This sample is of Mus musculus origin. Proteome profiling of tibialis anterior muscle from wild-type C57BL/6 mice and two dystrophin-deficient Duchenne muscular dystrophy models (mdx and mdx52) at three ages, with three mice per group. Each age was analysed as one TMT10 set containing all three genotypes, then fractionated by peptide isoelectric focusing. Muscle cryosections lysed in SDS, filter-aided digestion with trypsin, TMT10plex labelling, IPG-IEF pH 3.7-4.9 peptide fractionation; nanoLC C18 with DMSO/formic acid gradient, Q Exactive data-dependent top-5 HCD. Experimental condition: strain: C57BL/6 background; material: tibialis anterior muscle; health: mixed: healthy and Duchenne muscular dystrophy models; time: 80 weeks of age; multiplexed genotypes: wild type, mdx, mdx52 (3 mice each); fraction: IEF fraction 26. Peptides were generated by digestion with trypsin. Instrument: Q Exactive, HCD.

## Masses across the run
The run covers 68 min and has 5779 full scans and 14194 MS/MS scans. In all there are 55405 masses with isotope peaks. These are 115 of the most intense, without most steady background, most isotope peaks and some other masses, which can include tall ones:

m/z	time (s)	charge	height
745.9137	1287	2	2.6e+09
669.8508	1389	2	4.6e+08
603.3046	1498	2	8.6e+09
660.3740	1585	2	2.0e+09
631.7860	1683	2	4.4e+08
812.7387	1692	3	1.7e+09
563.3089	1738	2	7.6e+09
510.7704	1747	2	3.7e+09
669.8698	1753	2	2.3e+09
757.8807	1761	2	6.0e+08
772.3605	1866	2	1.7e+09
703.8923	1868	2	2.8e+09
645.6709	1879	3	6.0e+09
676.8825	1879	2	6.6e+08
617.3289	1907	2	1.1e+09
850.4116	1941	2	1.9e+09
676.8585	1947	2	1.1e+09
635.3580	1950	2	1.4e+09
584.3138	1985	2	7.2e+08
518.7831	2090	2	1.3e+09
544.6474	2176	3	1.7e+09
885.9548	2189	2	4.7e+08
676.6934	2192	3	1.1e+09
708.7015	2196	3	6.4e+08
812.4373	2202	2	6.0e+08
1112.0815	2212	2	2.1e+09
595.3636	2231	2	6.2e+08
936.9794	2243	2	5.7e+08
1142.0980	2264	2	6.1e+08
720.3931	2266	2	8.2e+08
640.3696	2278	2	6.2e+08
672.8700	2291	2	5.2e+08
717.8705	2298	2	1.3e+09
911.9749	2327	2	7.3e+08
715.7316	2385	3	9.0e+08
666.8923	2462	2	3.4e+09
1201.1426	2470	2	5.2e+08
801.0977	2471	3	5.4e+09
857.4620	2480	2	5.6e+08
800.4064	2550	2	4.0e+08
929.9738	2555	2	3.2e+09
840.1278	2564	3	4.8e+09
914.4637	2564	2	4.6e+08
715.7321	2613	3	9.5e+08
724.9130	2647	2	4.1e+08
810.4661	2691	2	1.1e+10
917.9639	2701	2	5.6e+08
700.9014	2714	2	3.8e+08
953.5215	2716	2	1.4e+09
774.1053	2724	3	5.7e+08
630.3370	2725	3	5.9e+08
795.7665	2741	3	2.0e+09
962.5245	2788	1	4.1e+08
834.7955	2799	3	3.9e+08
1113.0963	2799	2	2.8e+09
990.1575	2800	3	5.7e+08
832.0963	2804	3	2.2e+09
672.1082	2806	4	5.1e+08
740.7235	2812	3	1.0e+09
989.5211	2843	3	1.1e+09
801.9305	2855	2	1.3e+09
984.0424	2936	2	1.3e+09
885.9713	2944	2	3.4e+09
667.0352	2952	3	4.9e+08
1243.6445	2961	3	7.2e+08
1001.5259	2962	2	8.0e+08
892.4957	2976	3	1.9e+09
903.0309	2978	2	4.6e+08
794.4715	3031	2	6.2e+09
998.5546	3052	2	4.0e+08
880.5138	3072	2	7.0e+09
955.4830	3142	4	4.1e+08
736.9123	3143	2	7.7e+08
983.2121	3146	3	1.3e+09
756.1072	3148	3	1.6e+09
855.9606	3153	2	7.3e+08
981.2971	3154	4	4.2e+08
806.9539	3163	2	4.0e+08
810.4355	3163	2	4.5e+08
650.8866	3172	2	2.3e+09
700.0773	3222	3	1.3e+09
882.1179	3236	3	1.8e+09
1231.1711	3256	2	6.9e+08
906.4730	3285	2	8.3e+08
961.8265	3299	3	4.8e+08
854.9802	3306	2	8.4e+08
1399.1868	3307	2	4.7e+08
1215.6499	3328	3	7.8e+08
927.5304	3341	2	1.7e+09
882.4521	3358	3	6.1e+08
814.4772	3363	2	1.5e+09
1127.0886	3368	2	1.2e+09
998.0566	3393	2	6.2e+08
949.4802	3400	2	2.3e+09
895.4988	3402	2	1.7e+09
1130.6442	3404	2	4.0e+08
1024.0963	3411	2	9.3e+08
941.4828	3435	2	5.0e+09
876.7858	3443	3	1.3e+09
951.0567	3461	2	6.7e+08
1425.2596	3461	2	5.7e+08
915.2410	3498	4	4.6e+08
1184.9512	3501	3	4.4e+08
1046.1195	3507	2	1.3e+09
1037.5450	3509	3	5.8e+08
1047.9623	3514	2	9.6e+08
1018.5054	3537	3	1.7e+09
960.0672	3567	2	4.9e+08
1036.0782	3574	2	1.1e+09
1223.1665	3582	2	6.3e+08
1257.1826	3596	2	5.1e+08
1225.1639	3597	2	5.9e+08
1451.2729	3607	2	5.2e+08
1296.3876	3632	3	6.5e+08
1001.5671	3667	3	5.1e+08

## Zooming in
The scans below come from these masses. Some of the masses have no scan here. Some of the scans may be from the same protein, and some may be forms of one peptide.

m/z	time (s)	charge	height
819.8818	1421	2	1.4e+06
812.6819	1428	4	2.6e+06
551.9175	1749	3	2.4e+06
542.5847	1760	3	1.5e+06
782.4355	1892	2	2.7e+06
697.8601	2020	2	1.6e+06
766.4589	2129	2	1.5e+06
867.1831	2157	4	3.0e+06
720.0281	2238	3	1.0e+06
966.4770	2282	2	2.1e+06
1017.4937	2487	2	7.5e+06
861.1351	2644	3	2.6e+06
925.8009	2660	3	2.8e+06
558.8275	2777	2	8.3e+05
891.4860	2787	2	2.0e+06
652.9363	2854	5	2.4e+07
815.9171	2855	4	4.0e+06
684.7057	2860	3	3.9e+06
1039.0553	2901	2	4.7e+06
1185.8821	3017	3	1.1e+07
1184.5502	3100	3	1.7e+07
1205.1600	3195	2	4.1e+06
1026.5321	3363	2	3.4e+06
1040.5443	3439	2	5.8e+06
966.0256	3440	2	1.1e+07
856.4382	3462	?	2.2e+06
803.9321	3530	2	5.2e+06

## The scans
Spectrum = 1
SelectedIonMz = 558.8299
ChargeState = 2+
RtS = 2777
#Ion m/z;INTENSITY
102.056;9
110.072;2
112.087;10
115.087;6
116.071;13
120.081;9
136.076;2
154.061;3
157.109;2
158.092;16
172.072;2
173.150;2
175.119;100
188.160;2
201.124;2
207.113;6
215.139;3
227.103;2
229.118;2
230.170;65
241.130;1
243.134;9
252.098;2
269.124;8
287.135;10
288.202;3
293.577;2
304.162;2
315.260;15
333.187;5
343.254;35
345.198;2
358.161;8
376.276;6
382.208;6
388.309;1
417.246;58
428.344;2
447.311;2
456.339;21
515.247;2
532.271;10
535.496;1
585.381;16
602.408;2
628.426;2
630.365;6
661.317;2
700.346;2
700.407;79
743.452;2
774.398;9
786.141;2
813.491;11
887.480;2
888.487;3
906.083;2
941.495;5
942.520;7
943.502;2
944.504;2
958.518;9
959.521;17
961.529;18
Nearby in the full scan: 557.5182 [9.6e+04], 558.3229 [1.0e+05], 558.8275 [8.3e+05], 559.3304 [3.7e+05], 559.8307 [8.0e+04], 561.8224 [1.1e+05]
Matches:
- [TMT6plex]-LLEDLER [98%]
Protein: Laminin subunit beta-1 (Lamb1, P02469) (or a close relative)
Peak identities: 102.056 imm. E, 112.087 imm. R-NH3, 157.109 y1-H2O, 158.092 y1-NH3, 175.119 y1, 201.124 internal DL-CO, 215.139 internal LE-CO, 229.118 internal DL, 230.170 tag ion, 243.134 internal LE, 287.135 y2-NH3, 304.162 y2, 315.260 a1, 343.254 b1, 358.161 internal LED, 417.246 y3, 428.344 a2, 456.339 b2, 515.247 y4-NH3, 532.271 y4, 585.381 b3, 661.317 y5, 700.407 b4, 774.398 y6, 813.491 b5

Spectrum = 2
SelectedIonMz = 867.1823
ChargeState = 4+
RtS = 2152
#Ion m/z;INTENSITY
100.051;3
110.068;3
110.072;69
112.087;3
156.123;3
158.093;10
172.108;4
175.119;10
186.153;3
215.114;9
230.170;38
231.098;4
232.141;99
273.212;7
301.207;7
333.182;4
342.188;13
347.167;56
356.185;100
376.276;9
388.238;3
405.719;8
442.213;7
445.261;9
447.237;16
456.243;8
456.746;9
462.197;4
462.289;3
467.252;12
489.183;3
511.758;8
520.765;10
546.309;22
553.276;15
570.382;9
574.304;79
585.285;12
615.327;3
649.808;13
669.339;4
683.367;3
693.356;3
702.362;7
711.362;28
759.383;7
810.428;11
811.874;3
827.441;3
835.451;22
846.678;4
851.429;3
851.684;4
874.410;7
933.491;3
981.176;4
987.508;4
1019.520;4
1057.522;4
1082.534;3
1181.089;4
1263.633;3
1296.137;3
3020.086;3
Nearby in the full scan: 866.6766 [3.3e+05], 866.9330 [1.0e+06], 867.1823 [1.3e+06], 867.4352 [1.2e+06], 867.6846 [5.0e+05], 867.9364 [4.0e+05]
Matches:
- [TMT6plex]-ASGEHVTEEEIESLM[Oxidation]K[TMT6plex]DGDK[TMT6plex]NN[Deamidated]DGR as its M+1 isotope [90%]
Protein: Troponin C, skeletal muscle (Tnnc2, P20801)
Peak identities: 110.072 imm. H, 112.087 imm. R-NH3, 158.093 y1-NH3, 175.119 y1, 215.114 y2-NH3, 230.170 tag ion, 231.098 internal TE, 232.141 y2, 273.212 a1, 301.207 b1, 347.167 y3, 356.185 b5^2+, 388.238 b2, 405.719 b6^2+, 445.261 b3, 447.237 b7-H2O^2+, 456.243 b7^2+, 456.746 b7^2+ 13C, 462.197 y4, 467.252 y6^2+, 489.183 internal TEEE, 511.758 b8-H2O^2+, 520.765 b8^2+, 546.309 a4, 553.276 y8^2+, 574.304 b4, 585.285 b9^2+, 649.808 b10^2+, 683.367 a5, 693.356 b5-H2O, 702.362 internal DK[TMT6plex]NN[Deamidated], 711.362 b5, 810.428 b6, 933.491 y6

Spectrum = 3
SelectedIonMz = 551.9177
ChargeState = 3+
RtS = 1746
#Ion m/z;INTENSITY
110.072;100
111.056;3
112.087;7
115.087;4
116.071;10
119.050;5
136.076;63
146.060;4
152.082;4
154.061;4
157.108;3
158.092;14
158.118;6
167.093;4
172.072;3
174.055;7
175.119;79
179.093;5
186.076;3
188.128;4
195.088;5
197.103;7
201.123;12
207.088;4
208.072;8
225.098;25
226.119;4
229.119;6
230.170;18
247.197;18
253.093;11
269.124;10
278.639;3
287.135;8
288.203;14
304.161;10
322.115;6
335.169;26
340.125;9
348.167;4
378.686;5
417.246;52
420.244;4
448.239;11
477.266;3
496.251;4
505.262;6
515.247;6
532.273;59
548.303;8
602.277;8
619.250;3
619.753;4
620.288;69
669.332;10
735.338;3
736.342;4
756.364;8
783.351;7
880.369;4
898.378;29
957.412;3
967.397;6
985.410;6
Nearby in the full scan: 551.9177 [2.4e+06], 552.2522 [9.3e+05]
Matches:
- [TMT6plex]-W[Dioxidation]GDYDSHDIER [90%]
Protein: Pre-mRNA-processing-splicing factor 8 (Prpf8, Q99PV0)
Peak identities: 110.072 imm. H, 112.087 imm. R-NH3, 136.076 imm. Y, 157.108 y1-H2O, 158.092 y1-NH3, 175.119 y1, 197.103 internal SH-CO, 201.123 internal DI-CO, 207.088 internal SH-H2O, 225.098 internal SH, 229.119 internal DI, 230.170 tag ion, 253.093 internal HD, 287.135 y2-NH3, 304.161 y2, 322.115 internal DSH-H2O, 335.169 y5^2+, 340.125 internal DSH, 378.686 y6^2+, 417.246 y3, 420.244 a1, 448.239 b1, 477.266 a2, 505.262 b2, 515.247 y4-NH3, 532.273 y4, 602.277 b3-H2O, 619.250 b8^2+, 619.753 b8^2+ 13C, 620.288 b3, 669.332 y5, 756.364 y6, 783.351 b4, 880.369 b5-H2O, 898.378 b5, 957.412 a6, 967.397 b6-H2O, 985.410 b6

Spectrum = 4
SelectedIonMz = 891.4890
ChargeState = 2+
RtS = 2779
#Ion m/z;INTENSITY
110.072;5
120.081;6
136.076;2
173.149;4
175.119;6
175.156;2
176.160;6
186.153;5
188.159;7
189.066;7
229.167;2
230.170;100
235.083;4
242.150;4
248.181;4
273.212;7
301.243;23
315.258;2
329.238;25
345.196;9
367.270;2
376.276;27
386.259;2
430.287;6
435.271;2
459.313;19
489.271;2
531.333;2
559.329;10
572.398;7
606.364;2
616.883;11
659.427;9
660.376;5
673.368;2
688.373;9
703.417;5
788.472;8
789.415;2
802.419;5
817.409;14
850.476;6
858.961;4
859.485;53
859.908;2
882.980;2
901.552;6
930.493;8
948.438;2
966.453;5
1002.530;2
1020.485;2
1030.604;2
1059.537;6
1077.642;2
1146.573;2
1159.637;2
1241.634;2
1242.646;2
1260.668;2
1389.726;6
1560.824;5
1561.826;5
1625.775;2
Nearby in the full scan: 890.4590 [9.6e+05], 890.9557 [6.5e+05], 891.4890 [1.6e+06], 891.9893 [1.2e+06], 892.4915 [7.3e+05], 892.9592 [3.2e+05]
Matches:
- [TMT6plex]-VTEEEIESLM[Oxidation]K[TMT6plex] [99%]
Protein: Troponin C, skeletal muscle (Tnnc2, P20801)
Peak identities: 230.170 tag ion, 301.243 a1, 329.238 b1, 376.276 y1, 430.287 b2, 459.313 y2-CH4SO, 531.333 a3, 559.329 b3, 572.398 y3-CH4SO, 659.427 y4-CH4SO, 660.376 a4, 688.373 b4, 788.472 y5-CH4SO, 789.415 a5, 817.409 b5, 859.485 prec-CH4SO^2+, 901.552 y6-CH4SO, 930.493 b6, 1030.604 y7-CH4SO, 1059.537 b7, 1146.573 b8, 1159.637 y8-CH4SO, 1241.634 b9-H2O, 1242.646 b9-H2O 13C, 1389.726 y10-CH4SO

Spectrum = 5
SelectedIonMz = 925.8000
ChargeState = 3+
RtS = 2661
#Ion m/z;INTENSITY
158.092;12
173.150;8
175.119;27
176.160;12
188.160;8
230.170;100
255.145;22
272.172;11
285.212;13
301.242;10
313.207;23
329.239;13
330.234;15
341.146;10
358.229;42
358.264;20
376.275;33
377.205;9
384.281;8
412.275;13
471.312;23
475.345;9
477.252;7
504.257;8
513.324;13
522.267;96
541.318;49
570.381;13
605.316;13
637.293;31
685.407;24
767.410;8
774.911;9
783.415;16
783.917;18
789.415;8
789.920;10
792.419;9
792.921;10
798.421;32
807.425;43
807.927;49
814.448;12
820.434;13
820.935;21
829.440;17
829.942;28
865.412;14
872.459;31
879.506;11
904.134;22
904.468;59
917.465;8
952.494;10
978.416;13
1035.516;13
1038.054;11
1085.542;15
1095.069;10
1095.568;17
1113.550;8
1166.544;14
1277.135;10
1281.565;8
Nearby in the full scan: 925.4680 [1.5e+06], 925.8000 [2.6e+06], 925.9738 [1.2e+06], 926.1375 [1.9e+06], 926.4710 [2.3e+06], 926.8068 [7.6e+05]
Matches:
- [TMT6plex]-M[Oxidation]VEPENAVTITPLRPEDDYSPR as its M+1 isotope [80%]
Protein: Protein scribble homolog (Scrib, Q80U72), if the peptide is right
Peak identities: 158.092 y1-NH3, 175.119 y1, 230.170 tag ion, 255.145 y2-NH3, 272.172 y2, 341.146 internal PEN, 377.205 b1, 412.275 b2-CH4SO, 504.257 y4-H2O, 522.267 y4, 541.318 b3-CH4SO, 605.316 b3, 637.293 y5, 767.410 b5-CH4SO, 904.134 prec-CH4SO^3+, 904.468 prec-CH4SO^3+ 13C, 952.494 b7-CH4SO, 978.416 y8, 1085.542 y19^2+

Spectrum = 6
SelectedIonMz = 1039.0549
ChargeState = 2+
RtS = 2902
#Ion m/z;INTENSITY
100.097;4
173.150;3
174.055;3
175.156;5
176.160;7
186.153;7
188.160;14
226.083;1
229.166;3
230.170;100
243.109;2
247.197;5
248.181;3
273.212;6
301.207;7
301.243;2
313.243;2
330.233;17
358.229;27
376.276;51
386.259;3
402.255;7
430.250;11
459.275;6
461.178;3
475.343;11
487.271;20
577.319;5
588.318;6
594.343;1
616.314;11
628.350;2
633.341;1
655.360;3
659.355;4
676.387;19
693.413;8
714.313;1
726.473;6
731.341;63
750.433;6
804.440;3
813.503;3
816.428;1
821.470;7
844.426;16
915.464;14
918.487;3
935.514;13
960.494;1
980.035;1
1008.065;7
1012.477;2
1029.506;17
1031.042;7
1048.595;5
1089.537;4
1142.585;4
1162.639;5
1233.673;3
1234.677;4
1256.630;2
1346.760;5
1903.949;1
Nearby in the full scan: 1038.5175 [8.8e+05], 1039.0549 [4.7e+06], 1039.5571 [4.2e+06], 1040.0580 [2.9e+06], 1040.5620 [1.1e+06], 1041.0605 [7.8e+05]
Matches:
- [TMT6plex]-QEEDLANINQW[Dioxidation]VK[TMT6plex] [90%]
Protein: Alpha-2-antiplasmin (Serpinf2, Q61247)
Peak identities: 230.170 tag ion, 243.109 internal NQ, 330.233 a1, 358.229 b1, 376.276 y1, 459.275 a2, 461.178 internal NQW[Dioxidation], 475.343 y2, 487.271 b2, 588.318 a3, 616.314 b3, 676.387 y3-NH3, 693.413 y3, 714.313 b4-NH3, 731.341 b4, 804.440 y4-NH3, 816.428 a5, 821.470 y4, 844.426 b5, 915.464 b6, 918.487 y5-NH3, 935.514 y5, 1012.477 b7-NH3, 1029.506 b7, 1048.595 y6, 1142.585 b8, 1162.639 y7, 1233.673 y8, 1234.677 y8 13C, 1256.630 b9, 1346.760 y9

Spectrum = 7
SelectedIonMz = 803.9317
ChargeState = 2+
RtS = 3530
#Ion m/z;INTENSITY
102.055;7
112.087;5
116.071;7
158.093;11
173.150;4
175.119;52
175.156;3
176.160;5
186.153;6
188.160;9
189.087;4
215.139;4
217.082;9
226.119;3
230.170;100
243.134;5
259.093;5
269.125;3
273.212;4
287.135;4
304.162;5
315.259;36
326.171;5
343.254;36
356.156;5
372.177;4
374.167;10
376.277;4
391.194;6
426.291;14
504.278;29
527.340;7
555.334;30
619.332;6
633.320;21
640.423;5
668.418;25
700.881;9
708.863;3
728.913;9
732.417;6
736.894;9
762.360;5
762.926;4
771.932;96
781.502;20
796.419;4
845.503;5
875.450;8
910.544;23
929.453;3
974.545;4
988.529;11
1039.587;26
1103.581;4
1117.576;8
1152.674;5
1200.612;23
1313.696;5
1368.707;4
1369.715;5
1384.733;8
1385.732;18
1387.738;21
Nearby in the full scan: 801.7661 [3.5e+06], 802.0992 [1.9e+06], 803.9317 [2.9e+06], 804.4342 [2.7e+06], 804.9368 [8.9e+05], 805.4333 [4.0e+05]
Matches:
- [TMT6plex]-LM[Oxidation]ELLEEISER [99%]
Protein: N-alpha-acetyltransferase 20 (Naa20, P61600)
Peak identities: 102.055 imm. E, 112.087 imm. R-NH3, 158.093 y1-NH3, 175.119 y1, 230.170 tag ion, 287.135 y2-NH3, 304.162 y2, 315.259 a1, 343.254 b1, 372.177 internal LEE, 374.167 y3-NH3, 391.194 y3, 426.291 b2-CH4SO, 504.278 y4, 555.334 b3-CH4SO, 619.332 b3, 633.320 y5, 668.418 b4-CH4SO, 732.417 b4, 762.360 y6, 771.932 prec-CH4SO^2+, 781.502 b5-CH4SO, 845.503 b5, 875.450 y7, 910.544 b6-CH4SO, 974.545 b6, 988.529 y8, 1039.587 b7-CH4SO, 1103.581 b7, 1117.576 y9, 1152.674 b8-CH4SO, 1200.612 y10-CH4SO

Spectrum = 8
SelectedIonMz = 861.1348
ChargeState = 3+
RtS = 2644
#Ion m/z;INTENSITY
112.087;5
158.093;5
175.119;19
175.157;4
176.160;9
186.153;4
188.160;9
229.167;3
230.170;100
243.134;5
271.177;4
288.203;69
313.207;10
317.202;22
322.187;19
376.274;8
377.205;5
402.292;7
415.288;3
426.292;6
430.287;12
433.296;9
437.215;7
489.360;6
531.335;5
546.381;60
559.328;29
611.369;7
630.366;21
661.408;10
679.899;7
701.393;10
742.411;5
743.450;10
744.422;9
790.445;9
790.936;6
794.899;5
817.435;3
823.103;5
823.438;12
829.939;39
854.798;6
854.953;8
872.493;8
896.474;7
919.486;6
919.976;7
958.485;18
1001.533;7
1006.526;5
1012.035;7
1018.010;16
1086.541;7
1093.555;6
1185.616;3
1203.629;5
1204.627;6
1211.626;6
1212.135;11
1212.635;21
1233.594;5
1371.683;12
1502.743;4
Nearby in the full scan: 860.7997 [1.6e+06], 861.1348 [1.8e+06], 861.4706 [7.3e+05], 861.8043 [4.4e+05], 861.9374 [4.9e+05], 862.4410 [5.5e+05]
Matches:
- [TMT6plex]-SLEAIEEK[TMT6plex]ESSEEN[Deamidated]GK[TMT6plex]L as its M+1 isotope [90%]
Protein: Inactive phospholipase C-like protein 1 (Plcl1, Q3USB7)
Peak identities: 230.170 tag ion, 317.202 b1, 402.292 a2, 430.287 b2, 489.360 y2, 531.335 a3, 546.381 y3, 559.328 b3, 630.366 b4, 661.408 y4, 679.899 b8^2+, 743.450 b5, 744.422 b9^2+, 790.445 y5, 854.798 prec-H2O^3+, 854.953 y11^2+, 872.493 b6, 919.486 y6, 1001.533 b7, 1006.526 y7, 1018.010 b14^2+, 1093.555 y8

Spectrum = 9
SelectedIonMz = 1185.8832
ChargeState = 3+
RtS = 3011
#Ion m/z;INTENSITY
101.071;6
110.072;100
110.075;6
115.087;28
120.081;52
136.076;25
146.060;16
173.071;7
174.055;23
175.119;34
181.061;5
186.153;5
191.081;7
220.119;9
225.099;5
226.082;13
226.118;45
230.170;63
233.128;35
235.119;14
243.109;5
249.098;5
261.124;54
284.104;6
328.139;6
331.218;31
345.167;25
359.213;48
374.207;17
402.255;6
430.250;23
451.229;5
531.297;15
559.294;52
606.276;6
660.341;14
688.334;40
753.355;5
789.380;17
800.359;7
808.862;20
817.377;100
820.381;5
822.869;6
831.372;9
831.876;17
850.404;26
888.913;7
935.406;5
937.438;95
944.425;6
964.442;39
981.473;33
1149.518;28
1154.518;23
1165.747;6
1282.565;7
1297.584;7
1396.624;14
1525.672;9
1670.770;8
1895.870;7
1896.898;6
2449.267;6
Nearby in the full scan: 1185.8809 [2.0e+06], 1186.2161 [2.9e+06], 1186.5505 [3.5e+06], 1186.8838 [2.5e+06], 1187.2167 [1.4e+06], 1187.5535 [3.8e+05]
Matches:
- [TMT6plex]-EAEEEFW[Trp->Kynurenin]QNQHPQPYIFPDSPGGTSFER [90%]
Protein: NADH dehydrogenase [ubiquinone] 1 beta subcomplex subunit 9 (Ndufb9, Q9CQJ8)
Peak identities: 101.071 imm. Q, 110.072 imm. H, 120.081 imm. F, 136.076 imm. Y, 175.119 y1, 226.118 y3^2+, 230.170 tag ion, 235.119 internal HP, 243.109 internal QN, 261.124 y4-NH3^2+, 331.218 a1, 359.213 b1, 374.207 internal PYI, 402.255 a2, 430.250 b2, 451.229 y3, 531.297 a3, 559.294 b3, 660.341 a4, 688.334 b4, 753.355 y7, 789.380 a5, 817.377 b5, 831.372 b11^2+, 831.876 b11^2+ 13C, 850.404 y8, 937.438 y9, 964.442 b6, 1149.518 y11, 1154.518 b7, 1396.624 b9

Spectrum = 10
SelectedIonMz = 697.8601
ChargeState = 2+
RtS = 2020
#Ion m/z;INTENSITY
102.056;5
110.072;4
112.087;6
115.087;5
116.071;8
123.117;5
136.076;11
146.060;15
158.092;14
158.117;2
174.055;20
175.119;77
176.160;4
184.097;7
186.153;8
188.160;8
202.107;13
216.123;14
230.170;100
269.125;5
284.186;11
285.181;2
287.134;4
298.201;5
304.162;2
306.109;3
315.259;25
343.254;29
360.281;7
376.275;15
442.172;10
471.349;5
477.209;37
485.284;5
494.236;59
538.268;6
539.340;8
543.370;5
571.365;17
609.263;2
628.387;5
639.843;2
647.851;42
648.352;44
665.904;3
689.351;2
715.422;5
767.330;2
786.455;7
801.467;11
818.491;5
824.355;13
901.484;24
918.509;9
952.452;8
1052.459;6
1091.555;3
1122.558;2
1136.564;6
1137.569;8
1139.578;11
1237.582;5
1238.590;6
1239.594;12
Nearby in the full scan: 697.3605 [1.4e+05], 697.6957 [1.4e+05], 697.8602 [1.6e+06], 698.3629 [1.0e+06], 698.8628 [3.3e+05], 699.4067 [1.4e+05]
Matches:
- [TMT6plex]-LSTPSADMSTR [98%]
Protein: Methylcrotonoyl-CoA carboxylase subunit alpha, mitochondrial (Mccc1, Q99MR8)
Peak identities: 112.087 imm. R-NH3, 158.092 y1-NH3, 175.119 y1, 230.170 tag ion, 315.259 a1, 343.254 b1, 477.209 y4-NH3, 494.236 y4, 609.263 y5, 628.387 b4, 689.351 prec-NH3^2+, 715.422 b5, 767.330 y7, 786.455 b6, 901.484 b7, 1052.459 y10

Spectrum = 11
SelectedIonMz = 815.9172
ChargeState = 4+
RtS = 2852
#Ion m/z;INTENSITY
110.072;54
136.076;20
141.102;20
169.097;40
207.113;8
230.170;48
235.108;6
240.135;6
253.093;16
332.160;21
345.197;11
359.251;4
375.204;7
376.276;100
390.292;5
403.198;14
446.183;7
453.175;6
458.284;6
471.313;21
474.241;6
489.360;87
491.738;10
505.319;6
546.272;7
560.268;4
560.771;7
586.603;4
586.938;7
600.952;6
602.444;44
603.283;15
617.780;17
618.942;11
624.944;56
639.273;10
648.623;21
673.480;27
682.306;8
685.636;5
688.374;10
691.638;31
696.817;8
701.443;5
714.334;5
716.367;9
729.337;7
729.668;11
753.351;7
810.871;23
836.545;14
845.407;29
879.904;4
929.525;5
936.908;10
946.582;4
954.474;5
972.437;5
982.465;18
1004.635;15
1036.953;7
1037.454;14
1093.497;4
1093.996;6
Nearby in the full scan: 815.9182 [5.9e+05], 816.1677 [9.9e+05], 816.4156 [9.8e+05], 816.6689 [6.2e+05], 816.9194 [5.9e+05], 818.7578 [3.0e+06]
Matches:
- [TMT6plex]-DEELEHHDTGLDHDAELAPAYALLK[TMT6plex] [99%]
Protein: NADPH-dependent 3-demethoxyubiquinone 3-hydroxylase, mitochondrial (Coq7, P97478)
Peak identities: 110.072 imm. H, 136.076 imm. Y, 141.102 internal AP-CO, 169.097 internal AP, 207.113 internal AY-CO, 230.170 tag ion, 235.108 internal AY, 240.135 internal APA, 253.093 internal HD, 332.160 internal PAY, 345.197 b1, 359.251 y1-NH3, 376.276 y1, 403.198 internal APAY, 453.175 internal HDAE, 474.241 b2, 489.360 y2, 491.738 b6^2+, 560.268 b7^2+, 586.603 b13^3+, 586.938 b13^3+ 13C, 602.444 y3, 603.283 b3, 617.780 b8^2+, 624.944 b14^3+, 648.623 b15^3+, 673.480 y4, 688.374 a4, 691.638 b16^3+, 696.817 b10^2+, 716.367 b4, 729.337 b17^3+, 729.668 b17^3+ 13C, 753.351 b11^2+, 810.871 b12^2+, 836.545 y5, 845.407 b5, 936.908 b14^2+, 954.474 a6, 972.437 b15^2+, 982.465 b6, 1004.635 y7, 1036.953 b16^2+, 1037.454 b16^2+ 13C, 1093.497 b17^2+, 1093.996 b17^2+ 13C

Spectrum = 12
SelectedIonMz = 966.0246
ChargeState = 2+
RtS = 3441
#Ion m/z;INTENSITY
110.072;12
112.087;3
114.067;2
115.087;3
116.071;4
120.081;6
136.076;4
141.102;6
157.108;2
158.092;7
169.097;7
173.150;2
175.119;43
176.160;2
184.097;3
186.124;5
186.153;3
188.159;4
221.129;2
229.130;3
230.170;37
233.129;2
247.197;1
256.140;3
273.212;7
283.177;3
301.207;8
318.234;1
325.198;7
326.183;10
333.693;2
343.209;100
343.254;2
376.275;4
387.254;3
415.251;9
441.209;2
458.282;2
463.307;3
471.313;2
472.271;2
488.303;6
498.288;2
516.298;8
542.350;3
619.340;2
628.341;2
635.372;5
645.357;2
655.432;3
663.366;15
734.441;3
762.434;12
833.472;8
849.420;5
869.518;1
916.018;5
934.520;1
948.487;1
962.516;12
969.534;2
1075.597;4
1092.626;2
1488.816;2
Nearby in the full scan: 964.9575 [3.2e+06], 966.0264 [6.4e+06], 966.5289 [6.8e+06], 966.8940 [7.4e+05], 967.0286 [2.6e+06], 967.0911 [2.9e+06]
Matches:
- [TMT6plex]-ANTFVAELK[Succinyl]GLDPAR [90%]
Protein: Malate dehydrogenase, mitochondrial (Mdh2, P08249)
Peak identities: 112.087 imm. R-NH3, 120.081 imm. F, 141.102 internal PA-CO, 157.108 y1-H2O, 158.092 y1-NH3, 169.097 internal PA, 175.119 y1, 229.130 y2-NH3, 230.170 tag ion, 273.212 a1, 301.207 b1, 325.198 y3-H2O, 326.183 y3-NH3, 343.209 y3, 387.254 a2, 415.251 b2, 441.209 y4-NH3, 488.303 a3, 498.288 b3-H2O, 516.298 b3, 628.341 y6, 635.372 a4, 645.357 b4-H2O, 663.366 b4, 734.441 a5, 762.434 b5, 833.472 b6, 934.520 a7, 962.516 b7, 969.534 y8, 1075.597 b8

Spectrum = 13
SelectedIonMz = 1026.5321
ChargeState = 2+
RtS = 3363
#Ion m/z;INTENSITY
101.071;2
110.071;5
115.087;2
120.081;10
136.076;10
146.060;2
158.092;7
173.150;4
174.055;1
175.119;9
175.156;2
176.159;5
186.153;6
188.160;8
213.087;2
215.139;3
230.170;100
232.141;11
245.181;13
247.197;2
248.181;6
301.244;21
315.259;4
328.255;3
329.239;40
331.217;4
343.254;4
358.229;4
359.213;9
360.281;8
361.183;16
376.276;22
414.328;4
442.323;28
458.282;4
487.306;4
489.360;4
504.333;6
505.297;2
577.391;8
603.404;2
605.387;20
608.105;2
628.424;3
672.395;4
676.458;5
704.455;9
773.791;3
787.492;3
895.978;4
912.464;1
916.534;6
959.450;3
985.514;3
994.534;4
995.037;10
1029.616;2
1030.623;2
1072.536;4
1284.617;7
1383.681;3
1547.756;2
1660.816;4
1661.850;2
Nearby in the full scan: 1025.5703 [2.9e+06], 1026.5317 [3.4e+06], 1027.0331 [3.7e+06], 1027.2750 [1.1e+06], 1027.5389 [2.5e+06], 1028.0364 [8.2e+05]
Matches:
- [TMT6plex]-VLYVM[Oxidation]ELLQNQDEGR [99%]
Protein: Enhancer of mRNA-decapping protein 4 (Edc4, Q3UJB9)
Peak identities: 101.071 imm. Q, 136.076 imm. Y, 158.092 y1-NH3, 175.119 y1, 230.170 tag ion, 232.141 y2, 301.244 a1, 329.239 b1, 361.183 y3, 414.328 a2, 442.323 b2, 577.391 a3, 605.387 b3, 676.458 a4, 704.455 b4, 787.492 b5-CH4SO, 916.534 b6-CH4SO, 959.450 y8, 994.534 prec-CH4SO^2+, 995.037 prec-CH4SO^2+ 13C, 1029.616 b7-CH4SO, 1030.623 b7-CH4SO 13C, 1072.536 y9, 1284.617 y11-CH4SO, 1383.681 y12-CH4SO

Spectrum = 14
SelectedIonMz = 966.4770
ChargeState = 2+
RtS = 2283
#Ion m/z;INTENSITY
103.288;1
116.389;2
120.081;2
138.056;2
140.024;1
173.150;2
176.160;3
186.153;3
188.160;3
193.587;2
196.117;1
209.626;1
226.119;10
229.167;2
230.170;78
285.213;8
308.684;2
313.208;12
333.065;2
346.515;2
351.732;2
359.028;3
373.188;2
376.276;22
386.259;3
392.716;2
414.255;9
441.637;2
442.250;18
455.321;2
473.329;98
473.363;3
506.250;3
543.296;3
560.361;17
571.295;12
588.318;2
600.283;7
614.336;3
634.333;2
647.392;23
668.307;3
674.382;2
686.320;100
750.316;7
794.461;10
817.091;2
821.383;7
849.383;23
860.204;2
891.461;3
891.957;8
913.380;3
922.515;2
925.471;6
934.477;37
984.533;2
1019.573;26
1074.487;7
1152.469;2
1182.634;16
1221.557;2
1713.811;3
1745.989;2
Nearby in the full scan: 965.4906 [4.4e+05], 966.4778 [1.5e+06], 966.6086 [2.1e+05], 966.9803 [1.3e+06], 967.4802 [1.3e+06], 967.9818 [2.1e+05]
Matches:
- [TMT6plex]-M[Oxidation]EEDYPQFSSPK[TMT6plex] [99%]
Protein: Alpha-2-antiplasmin (Serpinf2, Q61247)
Peak identities: 120.081 imm. F, 230.170 tag ion, 373.188 internal PQF, 376.276 y1, 442.250 b2-CH4SO, 455.321 y2-H2O, 473.329 y2, 506.250 b2, 560.361 y3, 571.295 b3-CH4SO, 647.392 y4, 686.320 b4-CH4SO, 750.316 b4, 794.461 y5, 849.383 b5-CH4SO, 913.380 b5, 922.515 y6, 934.477 prec-CH4SO^2+, 1019.573 y7, 1074.487 b7-CH4SO, 1182.634 y8, 1221.557 b8-CH4SO

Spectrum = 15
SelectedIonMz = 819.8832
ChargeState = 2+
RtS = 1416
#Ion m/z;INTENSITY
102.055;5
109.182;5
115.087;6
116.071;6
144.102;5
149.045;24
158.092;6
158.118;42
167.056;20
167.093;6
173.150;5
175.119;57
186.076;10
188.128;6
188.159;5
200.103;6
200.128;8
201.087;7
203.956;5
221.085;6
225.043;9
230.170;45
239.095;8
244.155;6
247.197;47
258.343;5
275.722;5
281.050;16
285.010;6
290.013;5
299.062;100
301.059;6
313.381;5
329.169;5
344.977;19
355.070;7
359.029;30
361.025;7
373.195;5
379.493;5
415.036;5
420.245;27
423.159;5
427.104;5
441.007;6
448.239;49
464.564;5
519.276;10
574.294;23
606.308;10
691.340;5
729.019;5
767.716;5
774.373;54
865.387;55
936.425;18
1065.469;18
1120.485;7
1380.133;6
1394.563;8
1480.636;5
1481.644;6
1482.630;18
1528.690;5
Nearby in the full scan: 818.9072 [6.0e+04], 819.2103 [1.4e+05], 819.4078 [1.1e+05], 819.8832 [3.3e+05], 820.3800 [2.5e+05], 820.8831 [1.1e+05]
Matches:
- [TMT6plex]-W[Dioxidation]ASSGDAEAQAER [90%]
Protein: Kelch-like protein 40 (Klhl40, Q9D783)
Peak identities: 102.055 imm. E, 158.092 y1-NH3, 175.119 y1, 230.170 tag ion, 420.245 a1, 448.239 b1, 519.276 b2, 574.294 y5, 606.308 b3, 774.373 y7, 865.387 b6, 936.425 b7, 1065.469 b8, 1120.485 y11

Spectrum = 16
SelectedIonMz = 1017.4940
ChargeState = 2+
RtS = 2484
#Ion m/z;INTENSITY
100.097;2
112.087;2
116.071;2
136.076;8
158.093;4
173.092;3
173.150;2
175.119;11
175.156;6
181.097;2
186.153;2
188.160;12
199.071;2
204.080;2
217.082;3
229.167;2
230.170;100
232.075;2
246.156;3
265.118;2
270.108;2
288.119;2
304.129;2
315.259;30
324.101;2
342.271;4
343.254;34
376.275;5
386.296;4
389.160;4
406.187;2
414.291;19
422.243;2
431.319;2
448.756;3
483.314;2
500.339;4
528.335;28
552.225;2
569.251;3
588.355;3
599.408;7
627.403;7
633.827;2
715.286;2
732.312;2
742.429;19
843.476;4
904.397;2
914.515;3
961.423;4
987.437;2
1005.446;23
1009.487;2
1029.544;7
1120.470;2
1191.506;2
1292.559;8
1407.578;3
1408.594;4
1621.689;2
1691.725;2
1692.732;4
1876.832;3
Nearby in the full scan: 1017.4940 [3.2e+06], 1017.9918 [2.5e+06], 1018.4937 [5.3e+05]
Matches:
- [TMT6plex]-IANVDTADTATYYC[Carbamidomethyl]AR [99%]
Protein: Immunoglobulin heavy variable 8-8 (Ighv8-8, A0A0A6YXQ0)
Peak identities: 112.087 imm. R-NH3, 136.076 imm. Y, 158.093 y1-NH3, 173.092 internal TA, 175.119 y1, 199.071 internal DT-H2O, 204.080 internal C[Carbamidomethyl]A-CO, 217.082 internal DT, 230.170 tag ion, 232.075 internal C[Carbamidomethyl]A, 246.156 y2, 265.118 internal TY, 270.108 internal DTA-H2O, 288.119 internal DTA, 315.259 a1, 324.101 internal YC[Carbamidomethyl], 343.254 b1, 386.296 a2, 389.160 y3-NH3, 406.187 y3, 414.291 b2, 500.339 a3, 528.335 b3, 552.225 y4-NH3, 569.251 y4, 599.408 a4, 627.403 b4, 715.286 y5-NH3, 732.312 y5, 742.429 b5, 843.476 b6, 904.397 y7, 914.515 b7, 987.437 y8-H2O, 1005.446 y8, 1029.544 b8, 1120.470 y9, 1191.506 y10, 1292.559 y11, 1407.578 y12, 1691.725 y15, 1692.732 y15 13C

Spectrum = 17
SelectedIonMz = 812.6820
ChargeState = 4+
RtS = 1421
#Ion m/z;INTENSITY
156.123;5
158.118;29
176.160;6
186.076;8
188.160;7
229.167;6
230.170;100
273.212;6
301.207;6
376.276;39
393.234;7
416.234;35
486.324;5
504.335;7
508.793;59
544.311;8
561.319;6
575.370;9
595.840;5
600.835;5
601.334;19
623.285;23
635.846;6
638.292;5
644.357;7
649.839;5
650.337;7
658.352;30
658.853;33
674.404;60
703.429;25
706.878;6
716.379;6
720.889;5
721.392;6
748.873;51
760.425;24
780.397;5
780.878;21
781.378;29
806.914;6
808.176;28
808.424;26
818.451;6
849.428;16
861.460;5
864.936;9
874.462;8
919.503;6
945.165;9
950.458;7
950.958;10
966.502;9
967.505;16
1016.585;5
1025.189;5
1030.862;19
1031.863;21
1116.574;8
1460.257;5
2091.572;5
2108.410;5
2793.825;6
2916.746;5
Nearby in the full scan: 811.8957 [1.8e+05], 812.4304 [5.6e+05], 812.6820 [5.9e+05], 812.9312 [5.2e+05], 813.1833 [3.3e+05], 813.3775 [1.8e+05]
Matches:
- [TMT6plex]-ADAGK[TMT6plex]DANNPAEN[Deamidated]GDAK[TMT6plex]TDQAQK[TMT6plex] as its M+1 isotope [90%]
Protein: Non-histone chromosomal protein HMG-17 (Hmgn2, P09602)
Peak identities: 230.170 tag ion, 273.212 a1, 301.207 b1, 376.276 y1, 416.234 b2, 486.324 y2-H2O, 504.335 y2, 508.793 b6^2+, 544.311 b7^2+, 575.370 y3, 601.334 b8^2+, 649.839 b9-NH3^2+, 650.337 b9-NH3^2+ 13C, 658.352 b9^2+, 658.853 b9^2+ 13C, 674.404 y8^2+, 703.429 y4, 706.878 b10^2+, 760.425 y10^2+, 806.914 b12^2+, 808.176 prec-NH3^4+, 808.424 prec-NH3^4+ 13C, 818.451 y5, 919.503 y6, 950.458 b15^2+, 950.958 b15^2+ 13C, 966.502 y14^2+, 1016.585 b6

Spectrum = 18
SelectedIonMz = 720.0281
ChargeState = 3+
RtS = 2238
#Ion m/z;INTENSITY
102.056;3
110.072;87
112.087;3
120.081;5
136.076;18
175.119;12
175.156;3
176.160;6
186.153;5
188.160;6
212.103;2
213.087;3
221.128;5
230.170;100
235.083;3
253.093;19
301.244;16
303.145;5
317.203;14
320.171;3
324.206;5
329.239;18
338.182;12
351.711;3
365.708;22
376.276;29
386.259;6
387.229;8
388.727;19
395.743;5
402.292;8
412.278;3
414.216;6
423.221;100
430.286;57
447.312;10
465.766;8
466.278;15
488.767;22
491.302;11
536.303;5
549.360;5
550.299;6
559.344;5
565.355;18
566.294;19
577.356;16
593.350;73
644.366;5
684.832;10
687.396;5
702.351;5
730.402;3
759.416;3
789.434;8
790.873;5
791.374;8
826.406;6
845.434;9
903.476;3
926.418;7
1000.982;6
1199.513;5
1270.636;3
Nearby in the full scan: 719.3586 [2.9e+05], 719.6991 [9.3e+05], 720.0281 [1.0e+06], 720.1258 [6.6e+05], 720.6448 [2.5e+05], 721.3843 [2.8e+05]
Matches:
- [TMT6plex]-VTFPDNYDAEERDK[TMT6plex] as its M+1 isotope [75%]
- [TMT6plex]-VTFPDN[Deamidated]YDAEERDK[TMT6plex] [10%]
The 1 Da shift has two readings: isotope or deamidation.
Protein: Inactive ADP-ribosyltransferase ARH2 (Adprhl1, Q8BGK2), if the peptide is right
Peak identities (first sequence): 102.056 imm. E, 112.087 imm. R-NH3, 120.081 imm. F, 136.076 imm. Y, 230.170 tag ion, 301.244 a1, 324.206 y3^2+, 329.239 b1, 376.276 y1, 388.727 y4^2+, 402.292 a2, 412.278 b2-H2O, 430.286 b2, 488.767 y6^2+, 491.302 y2, 549.360 a3, 559.344 b3-H2O, 577.356 b3, 684.832 y9^2+, 759.416 y4-NH3, 789.434 b5, 790.873 y11^2+, 791.374 y11^2+ 13C, 903.476 b6

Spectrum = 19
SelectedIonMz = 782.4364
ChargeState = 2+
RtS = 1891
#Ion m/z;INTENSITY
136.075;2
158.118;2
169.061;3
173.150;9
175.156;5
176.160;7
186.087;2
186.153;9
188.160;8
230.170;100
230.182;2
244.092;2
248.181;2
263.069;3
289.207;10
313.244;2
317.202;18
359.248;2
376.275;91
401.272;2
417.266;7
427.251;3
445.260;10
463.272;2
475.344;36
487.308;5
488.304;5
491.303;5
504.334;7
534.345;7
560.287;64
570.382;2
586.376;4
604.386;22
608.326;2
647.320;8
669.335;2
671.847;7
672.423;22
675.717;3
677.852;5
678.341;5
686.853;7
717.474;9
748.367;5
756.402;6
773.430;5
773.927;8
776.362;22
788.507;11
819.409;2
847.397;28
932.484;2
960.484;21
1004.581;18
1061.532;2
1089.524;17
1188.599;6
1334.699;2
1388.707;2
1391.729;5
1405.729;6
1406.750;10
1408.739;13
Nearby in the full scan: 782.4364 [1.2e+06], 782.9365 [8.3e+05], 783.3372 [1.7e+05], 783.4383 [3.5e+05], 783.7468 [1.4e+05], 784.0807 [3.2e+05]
Matches:
- [TMT6plex]-SQDSEAIEVK[TMT6plex] [99%]
Protein: Myomesin-1 (Myom1, Q62234)
Peak identities: 230.170 tag ion, 244.092 internal QD, 289.207 a1, 317.202 b1, 359.248 y1-NH3, 376.275 y1, 417.266 a2, 427.251 b2-H2O, 445.260 b2, 475.344 y2, 560.287 b3, 586.376 y3-H2O, 604.386 y3, 647.320 b4, 717.474 y4, 748.367 a5, 773.430 prec-H2O^2+, 773.927 prec-NH3^2+, 776.362 b5, 788.507 y5, 819.409 a6, 847.397 b6, 932.484 a7, 960.484 b7, 1004.581 y7, 1061.532 a8, 1089.524 b8, 1188.599 b9

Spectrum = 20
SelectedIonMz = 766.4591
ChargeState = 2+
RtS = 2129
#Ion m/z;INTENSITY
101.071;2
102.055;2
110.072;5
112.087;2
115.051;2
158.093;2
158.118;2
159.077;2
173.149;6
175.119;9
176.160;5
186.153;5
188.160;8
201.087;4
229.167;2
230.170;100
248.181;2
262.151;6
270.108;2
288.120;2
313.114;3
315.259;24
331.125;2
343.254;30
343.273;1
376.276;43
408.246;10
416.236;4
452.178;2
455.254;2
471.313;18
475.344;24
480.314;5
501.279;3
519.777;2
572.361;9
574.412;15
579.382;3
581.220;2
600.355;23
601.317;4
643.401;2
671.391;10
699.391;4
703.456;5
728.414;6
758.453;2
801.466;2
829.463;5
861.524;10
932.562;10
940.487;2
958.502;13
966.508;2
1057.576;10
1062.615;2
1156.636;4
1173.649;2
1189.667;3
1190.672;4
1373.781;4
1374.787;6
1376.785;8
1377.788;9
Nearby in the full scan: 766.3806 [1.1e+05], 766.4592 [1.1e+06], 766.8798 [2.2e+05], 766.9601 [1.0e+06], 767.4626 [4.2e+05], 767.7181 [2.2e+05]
Matches:
- [TMT6plex]-IQEAGTEVVK[TMT6plex] [99%]
Protein: Malate dehydrogenase, mitochondrial (Mdh2, P08249)
Peak identities: 101.071 imm. Q, 102.055 imm. E, 159.077 internal GT, 201.087 internal EA, 230.170 tag ion, 270.108 internal GTE-H2O, 288.120 internal GTE, 315.259 a1, 343.254 b1, 376.276 y1, 471.313 b2, 475.344 y2, 572.361 a3, 574.412 y3, 600.355 b3, 643.401 a4, 671.391 b4, 703.456 y4, 728.414 b5, 801.466 a6, 829.463 b6, 861.524 y6, 932.562 y7, 940.487 b7-H2O, 958.502 b7, 1057.576 b8, 1156.636 b9, 1189.667 y9, 1190.672 y9 13C

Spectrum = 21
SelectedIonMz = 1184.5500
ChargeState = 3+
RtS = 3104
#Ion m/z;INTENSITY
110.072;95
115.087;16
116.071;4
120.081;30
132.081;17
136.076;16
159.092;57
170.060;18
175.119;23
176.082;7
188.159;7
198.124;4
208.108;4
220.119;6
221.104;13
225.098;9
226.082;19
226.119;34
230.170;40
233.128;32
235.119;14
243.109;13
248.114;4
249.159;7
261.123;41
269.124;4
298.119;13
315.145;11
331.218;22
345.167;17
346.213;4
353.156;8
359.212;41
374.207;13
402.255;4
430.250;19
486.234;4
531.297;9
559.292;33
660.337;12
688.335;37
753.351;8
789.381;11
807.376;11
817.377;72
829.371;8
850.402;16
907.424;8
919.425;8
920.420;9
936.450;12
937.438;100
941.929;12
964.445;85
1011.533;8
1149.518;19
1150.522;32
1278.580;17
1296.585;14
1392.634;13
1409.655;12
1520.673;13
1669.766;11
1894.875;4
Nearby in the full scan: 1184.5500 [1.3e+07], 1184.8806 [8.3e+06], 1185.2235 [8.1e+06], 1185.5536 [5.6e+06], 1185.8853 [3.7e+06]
Compared with scan 9, the neutral mass is about 4.00 Da lighter. The peaks in common include scan 9's b5, b6, y1, y3^2+, y7, y8, y9 and y11. Shifted by that mass, divided by the ion's charge: scan 9's b7 to 1150.522, b9 to 1392.634, b11^2+ to 829.371.
Matches:
- [TMT6plex]-EAEEEFWQNQHPQPYIFPDSPGGTSFER [99%]
Protein: NADH dehydrogenase [ubiquinone] 1 beta subcomplex subunit 9 (Ndufb9, Q9CQJ8)
Peak identities: 110.072 imm. H, 120.081 imm. F, 136.076 imm. Y, 159.092 imm. W, 175.119 y1, 226.119 y3^2+, 230.170 tag ion, 235.119 internal HP, 243.109 internal QN, 261.123 y4-NH3^2+, 315.145 internal WQ, 331.218 a1, 359.212 b1, 374.207 internal PYI, 402.255 a2, 430.250 b2, 486.234 internal PQPY, 531.297 a3, 559.292 b3, 660.337 a4, 688.335 b4, 753.351 y7, 789.381 a5, 817.377 b5, 829.371 b11^2+, 850.402 y8, 919.425 y9-H2O, 920.420 y9-H2O 13C, 936.450 a6, 937.438 y9, 941.929 b13^2+, 964.445 b6, 1149.518 y11, 1150.522 b7, 1278.580 b8, 1296.585 y12, 1392.634 b9, 1409.655 y13, 1520.673 b10, 1669.766 y15, 1894.875 y17

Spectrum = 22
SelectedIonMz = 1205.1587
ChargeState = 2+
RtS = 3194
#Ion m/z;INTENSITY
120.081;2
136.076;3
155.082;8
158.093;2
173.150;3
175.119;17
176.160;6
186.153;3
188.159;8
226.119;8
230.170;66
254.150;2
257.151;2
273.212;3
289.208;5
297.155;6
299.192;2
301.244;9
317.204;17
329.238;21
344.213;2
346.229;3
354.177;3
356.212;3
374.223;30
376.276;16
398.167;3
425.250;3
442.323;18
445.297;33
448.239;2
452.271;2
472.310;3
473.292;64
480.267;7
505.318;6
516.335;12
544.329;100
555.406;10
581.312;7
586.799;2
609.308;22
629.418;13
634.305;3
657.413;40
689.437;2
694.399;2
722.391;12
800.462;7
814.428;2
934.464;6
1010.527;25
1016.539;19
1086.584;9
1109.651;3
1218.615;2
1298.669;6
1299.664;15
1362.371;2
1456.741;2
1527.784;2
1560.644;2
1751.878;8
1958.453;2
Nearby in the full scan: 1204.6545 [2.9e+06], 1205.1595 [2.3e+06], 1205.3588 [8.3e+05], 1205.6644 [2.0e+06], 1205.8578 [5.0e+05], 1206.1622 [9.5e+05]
Matches:
- [TMT6plex]-SGVALPGAAGVPADSEAGLLEAAR as its M+1 isotope [90%]
Protein: Inactive phospholipase C-like protein 1 (Plcl1, Q3USB7)
Peak identities: 155.082 internal PG, 158.093 y1-NH3, 175.119 y1, 226.119 internal PGA, 230.170 tag ion, 254.150 internal GVP, 289.208 a1, 297.155 internal PGAA, 317.204 b1, 346.229 a2, 354.177 internal PGAAG, 356.212 b2-H2O, 374.223 b2, 445.297 a3, 473.292 b3, 516.335 a4, 544.329 b4, 629.418 a5, 657.413 b5, 800.462 y8, 1016.539 y10, 1109.651 b11, 1299.664 y13, 1751.878 y19

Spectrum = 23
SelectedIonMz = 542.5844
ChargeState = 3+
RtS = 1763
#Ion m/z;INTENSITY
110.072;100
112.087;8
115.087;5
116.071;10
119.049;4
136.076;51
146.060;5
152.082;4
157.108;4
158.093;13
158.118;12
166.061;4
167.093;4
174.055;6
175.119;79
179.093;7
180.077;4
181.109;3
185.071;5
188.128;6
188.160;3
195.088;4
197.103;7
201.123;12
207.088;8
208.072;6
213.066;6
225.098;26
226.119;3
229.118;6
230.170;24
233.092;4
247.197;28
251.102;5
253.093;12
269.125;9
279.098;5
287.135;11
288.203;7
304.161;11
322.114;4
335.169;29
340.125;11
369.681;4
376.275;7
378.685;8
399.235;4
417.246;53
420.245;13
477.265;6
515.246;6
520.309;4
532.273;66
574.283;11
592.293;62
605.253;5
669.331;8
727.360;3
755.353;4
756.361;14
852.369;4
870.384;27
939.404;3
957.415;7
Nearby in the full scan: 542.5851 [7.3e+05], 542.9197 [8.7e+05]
Relative to scan 3, the neutral mass is about 28.00 Da lighter. The peaks in common include scan 3's y1, y2, y3, y4, y5, y5^2+, y6 and y6^2+. Shifted by that mass: that scan's b1 to 420.245, b2 to 477.265, b3 to 592.293, b4 to 755.353, b5 to 870.384.
Matches:
- [TMT6plex]-W[Trp->Kynurenin]GDYDSHDIER [90%]
Protein: Pre-mRNA-processing-splicing factor 8 (Prpf8, Q99PV0)
Peak identities: 110.072 imm. H, 112.087 imm. R-NH3, 136.076 imm. Y, 157.108 y1-H2O, 158.093 y1-NH3, 175.119 y1, 197.103 internal SH-CO, 201.123 internal DI-CO, 207.088 internal SH-H2O, 225.098 internal SH, 229.118 internal DI, 230.170 tag ion, 251.102 internal DY-CO, 253.093 internal HD, 279.098 internal DY, 287.135 y2-NH3, 304.161 y2, 322.114 internal DSH-H2O, 335.169 y5^2+, 340.125 internal DSH, 369.681 y6-H2O^2+, 378.685 y6^2+, 399.235 y3-H2O, 417.246 y3, 420.245 b1, 477.265 b2, 515.246 y4-NH3, 532.273 y4, 574.283 b3-H2O, 592.293 b3, 605.253 b8^2+, 669.331 y5, 727.360 a4, 755.353 b4, 756.361 y6, 852.369 b5-H2O, 870.384 b5, 939.404 b6-H2O, 957.415 b6

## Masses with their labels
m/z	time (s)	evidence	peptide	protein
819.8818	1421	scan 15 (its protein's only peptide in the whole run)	[TMT6plex]-W[Dioxidation]ASSGDAEAQAER	Klhl40 (rests on one peptide)
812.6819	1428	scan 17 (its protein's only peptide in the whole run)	[TMT6plex]-ADAGK[TMT6plex]DANNPAEN[Deamidated]GDAK[TMT6plex]TDQAQK[TMT6plex] as its M+1 isotope	Hmgn2 (rests on one peptide)
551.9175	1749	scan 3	[TMT6plex]-W[Dioxidation]GDYDSHDIER	Prpf8
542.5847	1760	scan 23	[TMT6plex]-W[Trp->Kynurenin]GDYDSHDIER	Prpf8
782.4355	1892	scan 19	[TMT6plex]-SQDSEAIEVK[TMT6plex]	Myom1
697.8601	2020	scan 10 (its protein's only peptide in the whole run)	[TMT6plex]-LSTPSADMSTR	Mccc1 (rests on one peptide)
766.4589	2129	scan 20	[TMT6plex]-IQEAGTEVVK[TMT6plex]	Mdh2
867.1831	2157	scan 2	[TMT6plex]-ASGEHVTEEEIESLM[Oxidation]K[TMT6plex]DGDK[TMT6plex]NN[Deamidated]DGR as its M+1 isotope	Tnnc2
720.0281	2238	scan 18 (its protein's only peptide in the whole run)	[TMT6plex]-VTFPDNYDAEERDK[TMT6plex] as its M+1 isotope (uncertain)	Adprhl1, if the peptide is right (rests on one peptide)
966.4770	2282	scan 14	[TMT6plex]-M[Oxidation]EEDYPQFSSPK[TMT6plex]	Serpinf2
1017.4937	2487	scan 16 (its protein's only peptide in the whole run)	[TMT6plex]-IANVDTADTATYYC[Carbamidomethyl]AR	Ighv8-8 (rests on one peptide)
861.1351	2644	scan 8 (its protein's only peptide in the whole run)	[TMT6plex]-SLEAIEEK[TMT6plex]ESSEEN[Deamidated]GK[TMT6plex]L as its M+1 isotope	Plcl1 (rests on one peptide)
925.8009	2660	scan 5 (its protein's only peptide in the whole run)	[TMT6plex]-M[Oxidation]VEPENAVTITPLRPEDDYSPR as its M+1 isotope (uncertain)	Scrib, if the peptide is right (rests on one peptide)
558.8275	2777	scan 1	[TMT6plex]-LLEDLER	Lamb1 (or a close relative)
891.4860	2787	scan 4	[TMT6plex]-VTEEEIESLM[Oxidation]K[TMT6plex]	Tnnc2
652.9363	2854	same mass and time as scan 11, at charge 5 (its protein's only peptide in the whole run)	[TMT6plex]-DEELEHHDTGLDHDAELAPAYALLK[TMT6plex]	Coq7 (rests on one peptide)
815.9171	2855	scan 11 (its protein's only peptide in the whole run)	[TMT6plex]-DEELEHHDTGLDHDAELAPAYALLK[TMT6plex]	Coq7 (rests on one peptide)
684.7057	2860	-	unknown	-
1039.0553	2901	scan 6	[TMT6plex]-QEEDLANINQW[Dioxidation]VK[TMT6plex]	Serpinf2
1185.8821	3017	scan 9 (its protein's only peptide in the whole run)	[TMT6plex]-EAEEEFW[Trp->Kynurenin]QNQHPQPYIFPDSPGGTSFER	Ndufb9 (rests on one peptide)
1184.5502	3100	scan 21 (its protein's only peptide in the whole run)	[TMT6plex]-EAEEEFWQNQHPQPYIFPDSPGGTSFER	Ndufb9 (rests on one peptide)
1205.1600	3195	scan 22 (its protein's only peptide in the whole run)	[TMT6plex]-SGVALPGAAGVPADSEAGLLEAAR as its M+1 isotope	Plcl1 (rests on one peptide)
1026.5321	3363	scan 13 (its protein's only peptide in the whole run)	[TMT6plex]-VLYVM[Oxidation]ELLQNQDEGR	Edc4 (rests on one peptide)
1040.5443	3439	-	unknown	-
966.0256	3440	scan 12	[TMT6plex]-ANTFVAELK[Succinyl]GLDPAR	Mdh2
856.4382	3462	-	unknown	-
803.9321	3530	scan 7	[TMT6plex]-LM[Oxidation]ELLEEISER	Naa20

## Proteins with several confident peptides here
- Scans 2 and 4: 2 peptides of Troponin C, skeletal muscle (Tnnc2, P20801). These scans cover residues 122-146 of its 160 residues.
- Scans 6 and 14: 2 peptides of Alpha-2-antiplasmin (Serpinf2, Q61247). These scans cover residues 197-209 and 480-491 of its 491 residues.
- Scans 8 and 22: 2 peptides of Inactive phospholipase C-like protein 1 (Plcl1, Q3USB7). These scans cover residues 48-71 and 1080-1096 of its 1096 residues.
- Scans 12 and 20: 2 peptides of Malate dehydrogenase, mitochondrial (Mdh2, P08249). These scans cover residues 177-191 and 230-239 of its 338 residues.